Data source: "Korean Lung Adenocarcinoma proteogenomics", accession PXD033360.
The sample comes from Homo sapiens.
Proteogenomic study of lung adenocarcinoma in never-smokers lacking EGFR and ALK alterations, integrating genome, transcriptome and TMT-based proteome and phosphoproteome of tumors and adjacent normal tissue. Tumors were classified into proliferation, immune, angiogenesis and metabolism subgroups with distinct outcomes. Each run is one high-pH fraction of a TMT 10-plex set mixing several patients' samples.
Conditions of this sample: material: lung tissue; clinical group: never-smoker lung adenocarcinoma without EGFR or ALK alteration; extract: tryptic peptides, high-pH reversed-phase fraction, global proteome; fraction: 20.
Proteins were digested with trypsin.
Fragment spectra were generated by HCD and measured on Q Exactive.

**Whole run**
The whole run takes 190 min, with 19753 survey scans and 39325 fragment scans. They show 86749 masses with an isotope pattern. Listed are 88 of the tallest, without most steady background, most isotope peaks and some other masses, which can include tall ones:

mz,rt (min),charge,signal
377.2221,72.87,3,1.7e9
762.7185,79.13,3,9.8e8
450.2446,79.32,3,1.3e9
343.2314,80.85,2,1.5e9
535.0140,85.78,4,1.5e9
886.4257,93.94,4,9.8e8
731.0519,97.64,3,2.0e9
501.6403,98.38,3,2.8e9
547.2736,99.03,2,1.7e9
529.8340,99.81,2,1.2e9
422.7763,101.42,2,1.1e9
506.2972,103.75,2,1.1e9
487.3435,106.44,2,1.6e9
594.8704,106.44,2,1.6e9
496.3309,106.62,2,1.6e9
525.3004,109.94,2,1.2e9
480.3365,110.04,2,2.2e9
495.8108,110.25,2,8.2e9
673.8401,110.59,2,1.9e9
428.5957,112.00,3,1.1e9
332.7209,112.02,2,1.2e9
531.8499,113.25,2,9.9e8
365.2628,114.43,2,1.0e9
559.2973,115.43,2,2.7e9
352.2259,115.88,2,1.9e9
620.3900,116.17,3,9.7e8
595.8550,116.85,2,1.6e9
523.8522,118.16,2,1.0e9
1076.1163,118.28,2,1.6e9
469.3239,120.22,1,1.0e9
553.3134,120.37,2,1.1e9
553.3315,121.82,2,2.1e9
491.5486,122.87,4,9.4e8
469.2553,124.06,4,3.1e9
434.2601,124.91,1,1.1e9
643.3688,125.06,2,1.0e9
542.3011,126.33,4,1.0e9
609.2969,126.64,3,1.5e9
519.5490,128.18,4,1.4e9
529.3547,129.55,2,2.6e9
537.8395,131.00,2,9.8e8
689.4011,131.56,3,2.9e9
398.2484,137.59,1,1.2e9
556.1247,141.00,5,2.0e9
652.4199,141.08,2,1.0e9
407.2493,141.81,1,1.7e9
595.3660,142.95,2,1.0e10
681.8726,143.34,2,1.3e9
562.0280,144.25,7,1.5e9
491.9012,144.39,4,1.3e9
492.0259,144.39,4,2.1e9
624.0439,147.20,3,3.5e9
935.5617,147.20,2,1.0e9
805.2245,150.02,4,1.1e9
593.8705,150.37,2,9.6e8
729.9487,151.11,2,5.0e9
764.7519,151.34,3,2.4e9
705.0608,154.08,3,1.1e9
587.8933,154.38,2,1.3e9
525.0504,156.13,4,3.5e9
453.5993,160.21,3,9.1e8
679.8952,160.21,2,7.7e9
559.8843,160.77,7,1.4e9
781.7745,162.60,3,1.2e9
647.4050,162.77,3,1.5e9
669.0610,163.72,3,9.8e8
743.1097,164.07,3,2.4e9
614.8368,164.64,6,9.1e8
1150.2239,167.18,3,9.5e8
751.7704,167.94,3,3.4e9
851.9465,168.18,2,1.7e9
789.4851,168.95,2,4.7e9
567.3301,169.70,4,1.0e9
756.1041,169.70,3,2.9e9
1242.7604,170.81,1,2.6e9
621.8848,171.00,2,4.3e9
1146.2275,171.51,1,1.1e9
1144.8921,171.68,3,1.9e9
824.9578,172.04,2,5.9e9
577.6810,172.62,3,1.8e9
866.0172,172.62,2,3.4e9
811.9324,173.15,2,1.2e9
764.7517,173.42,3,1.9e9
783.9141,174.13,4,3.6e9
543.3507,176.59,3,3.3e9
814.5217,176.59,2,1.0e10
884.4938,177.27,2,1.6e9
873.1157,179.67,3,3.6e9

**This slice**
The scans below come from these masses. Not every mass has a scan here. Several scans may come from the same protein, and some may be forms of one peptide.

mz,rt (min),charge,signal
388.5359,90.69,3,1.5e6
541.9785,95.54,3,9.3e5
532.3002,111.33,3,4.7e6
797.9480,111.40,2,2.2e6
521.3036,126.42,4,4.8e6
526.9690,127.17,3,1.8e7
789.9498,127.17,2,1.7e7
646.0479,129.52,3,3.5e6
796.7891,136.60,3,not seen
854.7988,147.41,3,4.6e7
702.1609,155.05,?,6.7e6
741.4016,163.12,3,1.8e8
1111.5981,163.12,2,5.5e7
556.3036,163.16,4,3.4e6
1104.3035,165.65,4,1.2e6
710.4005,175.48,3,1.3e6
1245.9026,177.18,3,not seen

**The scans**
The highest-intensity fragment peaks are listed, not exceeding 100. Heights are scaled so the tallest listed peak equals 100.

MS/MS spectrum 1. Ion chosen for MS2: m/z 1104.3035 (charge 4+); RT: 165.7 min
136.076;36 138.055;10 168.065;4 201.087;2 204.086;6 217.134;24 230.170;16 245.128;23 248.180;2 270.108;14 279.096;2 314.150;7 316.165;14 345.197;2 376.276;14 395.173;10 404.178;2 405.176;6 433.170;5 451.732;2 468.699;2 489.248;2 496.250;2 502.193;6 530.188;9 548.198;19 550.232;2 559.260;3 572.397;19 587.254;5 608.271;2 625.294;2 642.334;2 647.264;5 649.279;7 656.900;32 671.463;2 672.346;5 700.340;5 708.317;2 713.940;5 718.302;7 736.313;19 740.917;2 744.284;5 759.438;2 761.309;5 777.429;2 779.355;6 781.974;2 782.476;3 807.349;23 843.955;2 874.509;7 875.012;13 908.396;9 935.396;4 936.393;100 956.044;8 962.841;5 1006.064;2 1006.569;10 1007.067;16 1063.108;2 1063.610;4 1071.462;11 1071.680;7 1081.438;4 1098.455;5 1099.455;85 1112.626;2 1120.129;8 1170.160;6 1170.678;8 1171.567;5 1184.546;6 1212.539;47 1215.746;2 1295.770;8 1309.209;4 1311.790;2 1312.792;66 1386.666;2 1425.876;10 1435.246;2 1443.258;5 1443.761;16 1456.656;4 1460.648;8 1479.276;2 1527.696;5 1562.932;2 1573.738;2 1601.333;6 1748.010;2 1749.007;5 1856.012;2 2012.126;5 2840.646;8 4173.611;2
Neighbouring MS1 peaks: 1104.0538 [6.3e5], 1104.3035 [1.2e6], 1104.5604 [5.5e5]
Candidate: [TMT6plex]-DGSC[Carbamidomethyl]SAEYIPFAPGDYDVN[Deamidated]ITYGGAHIPGSPFRVPVK[TMT6plex] isolated at M+1
Confidence: 0.90
From: Filamin-B (FLNB, O75369)
Matched peaks: immonium Y 136.076 | int AE 201.087 | int PF-28 217.134 | cleaved tag 230.170 | int PF 245.128 | int PGD 270.108 | int DY 279.096 | int PFA 316.165 | b1 345.197 | y1 376.276 | int PGDY 433.170 | b3 489.248 | int PGDYD 548.198 | y3 572.397 | int PGSPFR 642.334 | int PGDYDV 647.264 | b4 649.279 | y10^2 656.900 | y4 671.463 | a5 708.317 | b5-18 718.302 | b5 736.313 | a6 779.355 | y12^2 781.974 | y12^2+i 782.476 | b6 807.349 | y15^2 874.509 | y15^2+i 875.012 | a7 908.396 | b7 936.393 | y16^2 956.044 | y25^3 962.841 | y17^2 1006.569 | y17^2+i 1007.067 | y18^2 1063.108 | y18^2+i 1063.610 | a8 1071.462 | y7 1071.680 | b8-18 1081.438 | b8 1099.455 | y20^2 1170.160 | a9 1184.546 | b9 1212.539 | y9 1215.746 | y10-17 1295.770 | y22^2 1309.209 | y10 1312.792 | y11 1425.876 | y25-17^2 1435.246 | y25^2 1443.761 | b11 1456.656 | y26^2 1479.276 | b12 1527.696 | y12 1562.932 | y28^2 1601.333 | y15 1748.010 | y15+i 1749.007 | y17 2012.126

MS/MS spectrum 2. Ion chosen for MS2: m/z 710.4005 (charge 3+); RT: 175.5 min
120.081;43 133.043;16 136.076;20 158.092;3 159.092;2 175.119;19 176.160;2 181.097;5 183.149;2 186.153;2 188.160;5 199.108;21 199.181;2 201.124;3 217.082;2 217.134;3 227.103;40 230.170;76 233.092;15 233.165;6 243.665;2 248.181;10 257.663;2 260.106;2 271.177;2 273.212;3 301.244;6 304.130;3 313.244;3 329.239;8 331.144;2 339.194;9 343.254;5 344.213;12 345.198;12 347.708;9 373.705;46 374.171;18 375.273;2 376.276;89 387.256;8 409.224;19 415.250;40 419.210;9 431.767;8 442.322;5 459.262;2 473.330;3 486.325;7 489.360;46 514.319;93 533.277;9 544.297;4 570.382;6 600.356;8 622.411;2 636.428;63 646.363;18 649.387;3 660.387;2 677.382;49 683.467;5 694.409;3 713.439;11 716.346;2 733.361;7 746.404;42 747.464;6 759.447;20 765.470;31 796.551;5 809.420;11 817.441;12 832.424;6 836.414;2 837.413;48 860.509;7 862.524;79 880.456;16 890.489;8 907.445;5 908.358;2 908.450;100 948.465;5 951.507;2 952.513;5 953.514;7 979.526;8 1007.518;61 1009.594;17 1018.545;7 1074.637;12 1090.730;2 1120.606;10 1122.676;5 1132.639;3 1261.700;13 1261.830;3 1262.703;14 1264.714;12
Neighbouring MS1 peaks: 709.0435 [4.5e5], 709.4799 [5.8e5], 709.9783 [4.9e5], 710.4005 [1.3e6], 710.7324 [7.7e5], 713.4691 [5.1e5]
Candidate: [TMT6plex]-NAVYC[Carbamidomethyl]AVIFPEFLK[TMT6plex]
Confidence: 0.99
From: FHF complex subunit HOOK-interacting protein 1B (FHIP1B, Q8N612)
Matched peaks: immonium F 120.081 | immonium C(cam) 133.043 | immonium Y 136.076 | int PE-28 199.108 | int PE 227.103 | cleaved tag 230.170 | int C[Carbamidomethyl]AV 331.144 | b1 344.213 | int FPE 374.171 | y1 376.276 | a2 387.256 | b2 415.250 | y5^2 431.767 | a3 486.325 | y2 489.360 | b3 514.319 | y3 636.428 | a4 649.387 | b4 677.382 | y4-18 747.464 | y4 765.470 | a5 809.420 | b5 837.413 | y5 862.524 | a6 880.456 | b6 908.450 | a7 979.526 | b7 1007.518 | y6 1009.594 | b8 1120.606 | y7 1122.676

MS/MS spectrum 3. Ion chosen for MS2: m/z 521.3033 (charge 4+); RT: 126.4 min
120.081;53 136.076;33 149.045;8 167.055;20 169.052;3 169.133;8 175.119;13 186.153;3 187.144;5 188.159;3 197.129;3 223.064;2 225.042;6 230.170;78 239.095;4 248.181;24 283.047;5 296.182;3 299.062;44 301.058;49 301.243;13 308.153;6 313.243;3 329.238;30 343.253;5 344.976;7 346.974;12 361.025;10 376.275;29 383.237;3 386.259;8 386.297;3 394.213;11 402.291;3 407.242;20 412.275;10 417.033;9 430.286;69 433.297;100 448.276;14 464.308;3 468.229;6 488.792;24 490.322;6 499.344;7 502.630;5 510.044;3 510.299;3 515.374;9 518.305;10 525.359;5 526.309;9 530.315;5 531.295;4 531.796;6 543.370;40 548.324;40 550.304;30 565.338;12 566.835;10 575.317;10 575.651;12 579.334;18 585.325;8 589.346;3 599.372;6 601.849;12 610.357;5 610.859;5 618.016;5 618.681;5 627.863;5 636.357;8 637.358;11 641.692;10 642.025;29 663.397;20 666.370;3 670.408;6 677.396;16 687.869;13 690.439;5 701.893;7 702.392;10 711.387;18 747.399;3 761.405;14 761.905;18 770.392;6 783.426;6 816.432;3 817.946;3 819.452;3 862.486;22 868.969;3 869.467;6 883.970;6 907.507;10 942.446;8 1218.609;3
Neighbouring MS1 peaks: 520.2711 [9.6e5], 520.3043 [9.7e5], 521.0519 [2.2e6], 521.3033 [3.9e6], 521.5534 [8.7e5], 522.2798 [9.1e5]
Candidate: [TMT6plex]-VTIFGDRRPVYDGK[TMT6plex] isolated at M+1
Confidence: 0.99
From: Protein argonaute-3 (AGO3, Q9H9G7)
Matched peaks: immonium F 120.081 | immonium Y 136.076 | int PV-28 169.133 | int PV 197.129 | cleaved tag 230.170 | a1 301.243 | b1 329.238 | y1 376.275 | a2 402.291 | y8^3 407.242 | b2-18 412.275 | b2 430.286 | y2 433.297 | a3 515.374 | b3-18 525.359 | y3-18 530.315 | y3-17 531.295 | b3 543.370 | y3 548.324 | b12^3 550.304 | b8-17^2 579.334 | y8-17^2 601.849 | y8^2 610.357 | y8^2+i 610.859 | b9-17^2 627.863 | b10-17^2 677.396 | y10-17^2 687.869 | b4 690.439 | y4 711.387 | y11-17^2 761.405 | y11-17^2+i 761.905 | b12-17^2 816.432 | y12-17^2 817.946 | b6 862.486 | y6 907.507

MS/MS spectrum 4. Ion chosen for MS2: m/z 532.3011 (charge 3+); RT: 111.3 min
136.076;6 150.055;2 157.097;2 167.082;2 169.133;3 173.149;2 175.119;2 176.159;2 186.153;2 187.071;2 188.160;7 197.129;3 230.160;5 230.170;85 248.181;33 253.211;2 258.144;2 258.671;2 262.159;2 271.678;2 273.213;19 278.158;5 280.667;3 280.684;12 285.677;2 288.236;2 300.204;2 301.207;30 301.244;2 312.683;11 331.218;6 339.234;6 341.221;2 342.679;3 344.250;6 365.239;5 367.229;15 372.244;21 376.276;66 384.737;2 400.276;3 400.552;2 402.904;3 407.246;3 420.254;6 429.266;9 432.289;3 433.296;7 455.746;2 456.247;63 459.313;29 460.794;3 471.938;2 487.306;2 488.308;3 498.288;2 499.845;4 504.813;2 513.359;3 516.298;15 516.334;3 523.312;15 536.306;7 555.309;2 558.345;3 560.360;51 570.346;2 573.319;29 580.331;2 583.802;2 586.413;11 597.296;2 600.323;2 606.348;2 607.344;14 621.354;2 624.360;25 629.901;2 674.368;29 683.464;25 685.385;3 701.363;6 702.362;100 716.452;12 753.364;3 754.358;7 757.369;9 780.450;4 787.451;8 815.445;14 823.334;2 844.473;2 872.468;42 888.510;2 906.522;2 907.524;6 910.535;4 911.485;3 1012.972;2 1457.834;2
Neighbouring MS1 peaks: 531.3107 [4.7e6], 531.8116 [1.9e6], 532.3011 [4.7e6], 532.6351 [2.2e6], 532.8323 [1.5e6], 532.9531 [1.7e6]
Candidate: [TMT6plex]-AAGSGELGVTM[Oxidation]K[TMT6plex]
Confidence: 0.99
From: Filamin-B (FLNB, O75369)
Matched peaks: int GV 157.097 | int GE 187.071 | y2-64^2 230.160 | cleaved tag 230.170 | int GVT 258.144 | y2^2 262.159 | a1 273.213 | y3-64^2 280.684 | b1 301.207 | y3^2 312.683 | a2 344.250 | b2 372.244 | y1 376.276 | b3 429.266 | y2-64 459.313 | b4-18 498.288 | b4 516.298 | y2 523.312 | b5-18 555.309 | y3-64 560.360 | b5 573.319 | y3-18 606.348 | y3 624.360 | a6 674.368 | b6 702.362 | y5-64 716.452 | y5 780.450 | a7 787.451 | b7 815.445 | a8 844.473 | b8 872.468

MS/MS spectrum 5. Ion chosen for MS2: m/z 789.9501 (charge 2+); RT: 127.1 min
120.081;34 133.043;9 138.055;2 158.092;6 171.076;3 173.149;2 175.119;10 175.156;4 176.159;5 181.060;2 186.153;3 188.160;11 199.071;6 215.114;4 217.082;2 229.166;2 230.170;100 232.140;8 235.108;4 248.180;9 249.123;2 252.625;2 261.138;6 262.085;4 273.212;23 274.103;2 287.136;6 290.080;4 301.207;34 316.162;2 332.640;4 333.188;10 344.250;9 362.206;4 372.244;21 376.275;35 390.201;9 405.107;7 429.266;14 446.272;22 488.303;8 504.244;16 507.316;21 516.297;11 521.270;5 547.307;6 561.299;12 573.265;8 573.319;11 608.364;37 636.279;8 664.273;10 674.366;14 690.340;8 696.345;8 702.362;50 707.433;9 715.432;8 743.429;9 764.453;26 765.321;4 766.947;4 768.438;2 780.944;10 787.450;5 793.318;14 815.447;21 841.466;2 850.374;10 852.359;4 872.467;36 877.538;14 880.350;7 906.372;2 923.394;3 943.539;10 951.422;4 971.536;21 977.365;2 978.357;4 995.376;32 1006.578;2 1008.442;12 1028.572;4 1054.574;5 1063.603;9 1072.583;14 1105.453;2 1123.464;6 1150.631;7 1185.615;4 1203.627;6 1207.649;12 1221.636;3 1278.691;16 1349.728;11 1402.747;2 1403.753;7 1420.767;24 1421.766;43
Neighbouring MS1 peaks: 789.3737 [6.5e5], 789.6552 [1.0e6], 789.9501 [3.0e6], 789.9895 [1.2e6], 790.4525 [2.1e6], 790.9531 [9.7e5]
Against scan 4, this peptide measures about 16.00 Da lighter. Recurring here: scan 4's b2, b3, b4, b5, b6, b7, b8 and y1. Moved by the same mass: scan 4's y2 to 507.316, y3 to 608.364, y5 to 764.453.
Candidate: [TMT6plex]-AAGSGELGVTMK[TMT6plex]
Confidence: 0.99
From: Filamin-B (FLNB, O75369)
Matched peaks: cleaved tag 230.170 | a1 273.212 | int SGE 274.103 | b1 301.207 | a2 344.250 | b2 372.244 | y1 376.275 | b3 429.266 | a4 488.303 | y2 507.316 | b4 516.297 | b5 573.319 | y3 608.364 | a6 674.366 | b6 702.362 | y4 707.433 | y5 764.453 | prec-18^2 780.944 | a7 787.450 | b7 815.447 | b8 872.467 | y6 877.538 | a9 943.539 | b9 971.536 | y7 1006.578 | b10-18 1054.574 | y8 1063.603 | b10 1072.583 | y9 1150.631 | b11-18 1185.615 | b11 1203.627 | y10 1207.649 | y11 1278.691

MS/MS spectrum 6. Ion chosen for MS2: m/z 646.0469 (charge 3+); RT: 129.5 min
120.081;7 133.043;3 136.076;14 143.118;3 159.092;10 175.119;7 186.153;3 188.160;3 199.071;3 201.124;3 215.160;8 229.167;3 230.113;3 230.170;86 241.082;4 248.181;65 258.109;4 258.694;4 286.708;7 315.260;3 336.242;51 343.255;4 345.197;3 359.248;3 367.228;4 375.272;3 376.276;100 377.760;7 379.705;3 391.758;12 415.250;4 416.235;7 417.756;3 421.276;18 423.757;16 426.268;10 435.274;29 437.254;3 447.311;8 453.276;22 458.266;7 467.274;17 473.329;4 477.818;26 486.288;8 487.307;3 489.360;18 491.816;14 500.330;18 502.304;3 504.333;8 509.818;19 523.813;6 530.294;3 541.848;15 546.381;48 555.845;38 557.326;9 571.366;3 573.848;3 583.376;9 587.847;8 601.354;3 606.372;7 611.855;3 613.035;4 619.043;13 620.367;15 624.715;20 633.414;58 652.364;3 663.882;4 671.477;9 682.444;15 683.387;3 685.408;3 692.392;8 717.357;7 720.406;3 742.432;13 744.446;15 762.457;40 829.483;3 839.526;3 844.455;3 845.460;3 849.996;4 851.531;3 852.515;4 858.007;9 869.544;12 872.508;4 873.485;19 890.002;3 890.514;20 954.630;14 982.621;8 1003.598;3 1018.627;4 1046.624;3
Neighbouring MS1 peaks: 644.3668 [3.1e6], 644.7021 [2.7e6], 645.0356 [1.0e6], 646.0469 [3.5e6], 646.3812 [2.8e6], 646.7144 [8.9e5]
Candidate: [TMT6plex]-RLTVM[Oxidation]SLQESGLK[TMT6plex]
Confidence: 0.99
From: Filamin-B (FLNB, O75369)
Matched peaks: cleaved tag 230.170 | y1-17 359.248 | y1 376.276 | b5^2 423.757 | b6-18^2 458.266 | b6^2 467.274 | y2 489.360 | y7^2 502.304 | b7^2 523.813 | y3 546.381 | b3-17 583.376 | b8^2 587.847 | prec-64^3 624.715 | y4 633.414 | b9^2 652.364 | b4-17 682.444 | y5-18 744.446 | y5 762.457 | b5-17 829.483 | b6-64 869.544 | y6-18 872.508 | y6-17 873.485 | y6 890.514 | b7-64 982.621 | y7 1003.598 | a7 1018.627 | b7 1046.624

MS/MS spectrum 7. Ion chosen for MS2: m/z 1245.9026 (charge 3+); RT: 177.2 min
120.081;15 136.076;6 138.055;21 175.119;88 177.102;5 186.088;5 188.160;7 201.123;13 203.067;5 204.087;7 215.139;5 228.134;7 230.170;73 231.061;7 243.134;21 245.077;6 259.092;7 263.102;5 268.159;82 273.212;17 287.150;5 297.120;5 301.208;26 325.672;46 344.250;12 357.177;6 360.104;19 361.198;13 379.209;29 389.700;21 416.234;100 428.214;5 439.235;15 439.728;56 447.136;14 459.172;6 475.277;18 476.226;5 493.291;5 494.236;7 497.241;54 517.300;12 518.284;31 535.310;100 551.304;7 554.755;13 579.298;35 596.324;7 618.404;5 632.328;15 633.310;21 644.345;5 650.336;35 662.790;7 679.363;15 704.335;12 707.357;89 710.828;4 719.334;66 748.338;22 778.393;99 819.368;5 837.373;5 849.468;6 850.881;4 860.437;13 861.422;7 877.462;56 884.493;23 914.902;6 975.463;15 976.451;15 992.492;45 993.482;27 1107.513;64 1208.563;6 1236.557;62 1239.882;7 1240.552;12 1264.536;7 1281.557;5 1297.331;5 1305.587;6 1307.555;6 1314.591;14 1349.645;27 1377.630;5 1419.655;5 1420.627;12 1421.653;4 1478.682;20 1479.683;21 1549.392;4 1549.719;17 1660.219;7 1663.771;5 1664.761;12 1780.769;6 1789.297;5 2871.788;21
Candidate: [TMT6plex]-ADYQAVDDEIEANLEEFDISEDDIDDGFRR isolated at M+2
Confidence: 0.85
Could also be: [TMT6plex]-ADYQAVDDEIEAN[Deamidated]LEEFDISEDDIDDGFRR isolated at M+1 (confidence 0.15)
From: Calpain-2 catalytic subunit (CAPN2, P17655)
Matched peaks for the leading candidate: immonium F 120.081 | immonium Y 136.076 | y1 175.119 | int AN 186.088 | int IS 201.123 | int DD-28 203.067 | int EI-28 215.139 | int NL 228.134 | cleaved tag 230.170 | int DD 231.061 | int EI 243.134 | int DE 245.077 | int EE 259.092 | int FD 263.102 | y4^2 268.159 | a1 273.212 | b1 301.208 | y5^2 325.672 | int NLE 357.177 | int DDE 360.104 | int GFR 361.198 | b2 416.234 | int IEAN 428.214 | y7^2 439.728 | int SEDD 447.136 | int VDDE 459.172 | int DGFR 476.226 | y8^2 497.241 | y4-18 517.300 | y4-17 518.284 | y4 535.310 | a3 551.304 | y9^2 554.755 | b3 579.298 | y5-18 632.328 | y5-17 633.310 | y5 650.336 | y11^2 662.790 | a4 679.363 | b4 707.357 | y12-17^2 710.828 | y12^2 719.334 | y6-17 748.338 | b5 778.393 | a6 849.468 | b6-17 860.437 | y7-17 861.422 | b6 877.462 | y15^2 914.902 | b7-17 975.463 | y8-17 976.451 | b7 992.492 | y8 993.482 | b8 1107.513 | a9 1208.563 | b9 1236.557 | y22-17^2 1305.587 | y11-17 1307.555 | b10 1349.645 | y12-18 1419.655 | y12-17 1420.627 | b11 1478.682 | b11+i 1479.683 | b12 1549.719 | b13 1663.771 | b13+i 1664.761

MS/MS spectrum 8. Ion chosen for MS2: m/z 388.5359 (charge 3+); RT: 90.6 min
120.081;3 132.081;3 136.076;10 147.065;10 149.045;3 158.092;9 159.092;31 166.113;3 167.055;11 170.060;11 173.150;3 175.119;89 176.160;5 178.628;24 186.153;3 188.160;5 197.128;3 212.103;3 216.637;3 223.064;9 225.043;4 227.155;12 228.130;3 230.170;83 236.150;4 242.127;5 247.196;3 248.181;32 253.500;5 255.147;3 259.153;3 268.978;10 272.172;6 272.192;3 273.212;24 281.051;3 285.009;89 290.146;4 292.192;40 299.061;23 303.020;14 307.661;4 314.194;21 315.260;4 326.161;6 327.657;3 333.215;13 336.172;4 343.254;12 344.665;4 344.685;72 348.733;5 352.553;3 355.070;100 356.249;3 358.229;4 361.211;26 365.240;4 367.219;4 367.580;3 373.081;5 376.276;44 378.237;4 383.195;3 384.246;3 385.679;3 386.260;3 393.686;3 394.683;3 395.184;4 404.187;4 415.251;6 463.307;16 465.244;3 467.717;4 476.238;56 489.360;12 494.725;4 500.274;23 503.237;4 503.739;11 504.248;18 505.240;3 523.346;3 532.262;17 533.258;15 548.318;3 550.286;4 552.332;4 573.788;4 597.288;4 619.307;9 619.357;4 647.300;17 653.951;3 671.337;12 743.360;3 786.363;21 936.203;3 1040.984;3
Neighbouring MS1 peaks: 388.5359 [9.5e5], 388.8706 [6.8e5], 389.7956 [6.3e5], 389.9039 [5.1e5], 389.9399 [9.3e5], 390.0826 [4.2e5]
Candidate: [TMT6plex]-MDGNWRR
Confidence: 0.98
From: Calpain-2 catalytic subunit (CAPN2, P17655)
Matched peaks: y1-17 158.092 | immonium W 159.092 | y2^2 166.113 | y1 175.119 | cleaved tag 230.170 | y3^2 259.153 | y4-17^2 307.661 | y2-17 314.194 | a1 333.215 | y5-17^2 336.172 | y5^2 344.685 | b1 361.211 | y6-17^2 393.686 | b2 476.238 | y3-17 500.274 | b3 533.258 | a4 619.307 | b4 647.300 | y5-17 671.337 | y6-17 786.363

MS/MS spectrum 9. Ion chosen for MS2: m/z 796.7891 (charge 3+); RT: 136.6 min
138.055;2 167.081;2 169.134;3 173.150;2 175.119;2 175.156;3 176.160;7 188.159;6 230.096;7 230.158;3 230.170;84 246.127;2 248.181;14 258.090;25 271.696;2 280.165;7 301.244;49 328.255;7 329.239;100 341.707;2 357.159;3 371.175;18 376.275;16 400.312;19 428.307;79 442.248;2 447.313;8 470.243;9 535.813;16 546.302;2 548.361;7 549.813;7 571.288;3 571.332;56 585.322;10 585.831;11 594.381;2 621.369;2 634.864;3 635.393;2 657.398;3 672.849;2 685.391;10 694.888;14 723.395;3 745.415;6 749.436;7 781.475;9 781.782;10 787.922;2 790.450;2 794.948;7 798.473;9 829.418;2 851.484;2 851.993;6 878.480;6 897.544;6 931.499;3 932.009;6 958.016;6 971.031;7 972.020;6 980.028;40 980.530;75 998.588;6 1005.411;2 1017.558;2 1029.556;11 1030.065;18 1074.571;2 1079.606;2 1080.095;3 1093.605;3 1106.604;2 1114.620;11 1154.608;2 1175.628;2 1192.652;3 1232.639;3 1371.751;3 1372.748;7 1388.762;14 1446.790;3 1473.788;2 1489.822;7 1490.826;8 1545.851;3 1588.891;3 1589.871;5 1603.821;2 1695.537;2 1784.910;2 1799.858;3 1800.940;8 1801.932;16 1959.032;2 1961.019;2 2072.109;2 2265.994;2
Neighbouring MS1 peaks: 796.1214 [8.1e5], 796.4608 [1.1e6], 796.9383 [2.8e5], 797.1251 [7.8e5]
Candidate: [TMT6plex]-VVPC[Carbamidomethyl]LVTPVTGRENSTAK[TMT6plex] isolated at M+2
Confidence: 0.99
From: Filamin-B (FLNB, O75369)
Matched peaks: int PC[Carbamidomethyl]-28 230.096 | cleaved tag 230.170 | int PC[Carbamidomethyl] 258.090 | a1 301.244 | b1 329.239 | int VPC[Carbamidomethyl] 357.159 | int PC[Carbamidomethyl]L 371.175 | y1 376.275 | a2 400.312 | b2 428.307 | y2 447.313 | int VPC[Carbamidomethyl]L 470.243 | y8^2 546.302 | y3 548.361 | int PC[Carbamidomethyl]LVT 571.288 | y4 635.393 | a4 657.398 | b4 685.391 | y11^2 694.888 | y12^2 745.415 | y5 749.436 | prec-17^3 790.450 | y13^2 794.948 | b5 798.473 | y14^2 851.484 | y14^2+i 851.993 | y6 878.480 | b6 897.544 | y15^2 931.499 | y15^2+i 932.009 | y16-18^2 971.031 | y16^2 980.028 | y16^2+i 980.530 | b7 998.588 | y7-17 1017.558 | y17^2 1029.556 | y17^2+i 1030.065 | y8-17 1074.571 | y9-17 1175.628 | y9 1192.652 | y11-17 1371.751 | y11-17+i 1372.748 | y11 1388.762 | y12 1489.822 | y12+i 1490.826 | y13 1588.891 | y16 1959.032

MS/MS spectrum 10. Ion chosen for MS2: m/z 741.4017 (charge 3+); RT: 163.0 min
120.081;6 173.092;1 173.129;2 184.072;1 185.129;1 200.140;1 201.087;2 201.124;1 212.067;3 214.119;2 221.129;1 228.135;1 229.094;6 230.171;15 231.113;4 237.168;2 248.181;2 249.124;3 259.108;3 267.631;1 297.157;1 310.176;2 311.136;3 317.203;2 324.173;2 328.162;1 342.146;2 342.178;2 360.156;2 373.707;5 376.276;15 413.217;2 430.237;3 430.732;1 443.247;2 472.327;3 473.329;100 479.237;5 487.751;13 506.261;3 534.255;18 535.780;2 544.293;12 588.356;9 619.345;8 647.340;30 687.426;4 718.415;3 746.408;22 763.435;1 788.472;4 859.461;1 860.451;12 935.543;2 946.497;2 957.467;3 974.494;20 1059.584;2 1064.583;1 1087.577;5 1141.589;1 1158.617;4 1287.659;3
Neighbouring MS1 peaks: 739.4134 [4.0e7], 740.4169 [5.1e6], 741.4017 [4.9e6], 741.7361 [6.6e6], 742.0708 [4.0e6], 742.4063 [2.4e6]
Candidate: [TMT6plex]-SGC[Carbamidomethyl]IVNNLAEFTVDPK[TMT6plex]
Confidence: 0.99
From: Filamin-B (FLNB, O75369)
Matched peaks: immonium F 120.081 | int AE-28 173.092 | int TV-28 173.129 | int LA 185.129 | int NL-28 200.140 | int AE 201.087 | int TV 201.124 | int VN 214.119 | int FT-28 221.129 | int NL 228.135 | int NN 229.094 | cleaved tag 230.171 | int FT-18 231.113 | y2^2 237.168 | int FT 249.124 | b1 317.203 | int VNN 328.162 | int NNL 342.178 | y1 376.276 | int NNLA 413.217 | y2 473.329 | a3 506.261 | b3 534.255 | y3 588.356 | a4 619.345 | b4 647.340 | y4 687.426 | a5 718.415 | b5 746.408 | y5 788.472 | b6 860.451 | y6 935.543 | a7 946.497 | b7-17 957.467 | b7 974.494 | a8 1059.584 | y7 1064.583 | b8 1087.577 | b9-17 1141.589 | b9 1158.617 | b10 1287.659

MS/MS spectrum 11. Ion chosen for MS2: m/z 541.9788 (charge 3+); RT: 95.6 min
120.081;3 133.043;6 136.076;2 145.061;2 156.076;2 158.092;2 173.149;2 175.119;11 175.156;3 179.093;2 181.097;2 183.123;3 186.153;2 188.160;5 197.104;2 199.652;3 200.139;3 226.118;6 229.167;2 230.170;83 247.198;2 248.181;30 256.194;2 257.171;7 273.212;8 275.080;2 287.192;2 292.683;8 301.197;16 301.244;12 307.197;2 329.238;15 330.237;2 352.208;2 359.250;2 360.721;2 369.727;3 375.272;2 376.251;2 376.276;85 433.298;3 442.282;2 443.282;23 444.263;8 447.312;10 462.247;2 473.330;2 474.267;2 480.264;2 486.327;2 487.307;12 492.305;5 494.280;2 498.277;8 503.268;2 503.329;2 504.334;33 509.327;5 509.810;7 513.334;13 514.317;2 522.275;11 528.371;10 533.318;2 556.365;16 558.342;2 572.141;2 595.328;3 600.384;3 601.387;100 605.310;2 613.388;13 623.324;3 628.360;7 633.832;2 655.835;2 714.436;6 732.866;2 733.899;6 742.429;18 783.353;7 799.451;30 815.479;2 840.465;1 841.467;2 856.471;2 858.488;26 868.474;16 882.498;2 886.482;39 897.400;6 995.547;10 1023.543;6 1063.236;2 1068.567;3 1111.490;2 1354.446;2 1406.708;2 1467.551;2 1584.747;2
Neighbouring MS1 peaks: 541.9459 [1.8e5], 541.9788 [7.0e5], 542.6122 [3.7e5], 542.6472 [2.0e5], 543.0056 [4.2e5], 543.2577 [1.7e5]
Candidate: [TMT6plex]-VNIGQ[Deamidated]GSHPQK[TMT6plex]
Confidence: 0.99
From: Filamin-B (FLNB, O75369)
Matched peaks: int GS 145.061 | int PQ 226.118 | cleaved tag 230.170 | y3-17^2 292.683 | y3^2 301.197 | a1 301.244 | b1 329.238 | y1-17 359.250 | y4^2 369.727 | y1 376.276 | b2 443.282 | y2-18 486.327 | y2-17 487.307 | b8-18^2 503.268 | y2 504.334 | a3 528.371 | b3 556.365 | y3 601.387 | b4 613.388 | a5 714.436 | b5 742.429 | b6 799.451 | a7 858.488 | b7-18 868.474 | y6 882.498 | b7 886.482 | a8 995.547 | b8 1023.543 | y8 1068.567

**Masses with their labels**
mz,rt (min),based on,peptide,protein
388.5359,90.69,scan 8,[TMT6plex]-MDGNWRR,CAPN2
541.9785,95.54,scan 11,[TMT6plex]-VNIGQ[Deamidated]GSHPQK[TMT6plex],FLNB
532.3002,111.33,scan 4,[TMT6plex]-AAGSGELGVTM[Oxidation]K[TMT6plex],FLNB
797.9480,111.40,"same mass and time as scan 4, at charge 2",[TMT6plex]-AAGSGELGVTM[Oxidation]K[TMT6plex],FLNB
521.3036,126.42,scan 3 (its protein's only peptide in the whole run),[TMT6plex]-VTIFGDRRPVYDGK[TMT6plex] isolated at M+1,AGO3 (rests on one peptide)
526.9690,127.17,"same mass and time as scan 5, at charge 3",[TMT6plex]-AAGSGELGVTMK[TMT6plex],FLNB
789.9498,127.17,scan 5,[TMT6plex]-AAGSGELGVTMK[TMT6plex],FLNB
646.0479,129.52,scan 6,[TMT6plex]-RLTVM[Oxidation]SLQESGLK[TMT6plex],FLNB
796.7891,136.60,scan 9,[TMT6plex]-VVPC[Carbamidomethyl]LVTPVTGRENSTAK[TMT6plex] isolated at M+2,FLNB
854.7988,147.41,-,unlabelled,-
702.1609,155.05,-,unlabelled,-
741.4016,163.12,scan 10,[TMT6plex]-SGC[Carbamidomethyl]IVNNLAEFTVDPK[TMT6plex],FLNB
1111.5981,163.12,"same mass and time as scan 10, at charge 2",[TMT6plex]-SGC[Carbamidomethyl]IVNNLAEFTVDPK[TMT6plex],FLNB
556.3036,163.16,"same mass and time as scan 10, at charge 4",[TMT6plex]-SGC[Carbamidomethyl]IVNNLAEFTVDPK[TMT6plex],FLNB
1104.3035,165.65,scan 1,[TMT6plex]-DGSC[Carbamidomethyl]SAEYIPFAPGDYDVN[Deamidated]ITYGGAHIPGSPFRVPVK[TMT6plex] isolated at M+1,FLNB
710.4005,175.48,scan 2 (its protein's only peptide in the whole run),[TMT6plex]-NAVYC[Carbamidomethyl]AVIFPEFLK[TMT6plex],FHIP1B (rests on one peptide)
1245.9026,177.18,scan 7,[TMT6plex]-ADYQAVDDEIEANLEEFDISEDDIDDGFRR isolated at M+2,CAPN2

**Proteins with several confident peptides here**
- Scans 1, 4, 5, 6, 9, 10 and 11: 6 peptides of Filamin-B (FLNB, O75369). These scans cover residues 481-492, 658-673, 734-744, 988-1005, 1380-1416 and 2289-2301 of its 2602 residues.
- Scans 7 and 8: 2 peptides of Calpain-2 catalytic subunit (CAPN2, P17655). These scans cover residues 361-367 and 507-536 of its 700 residues.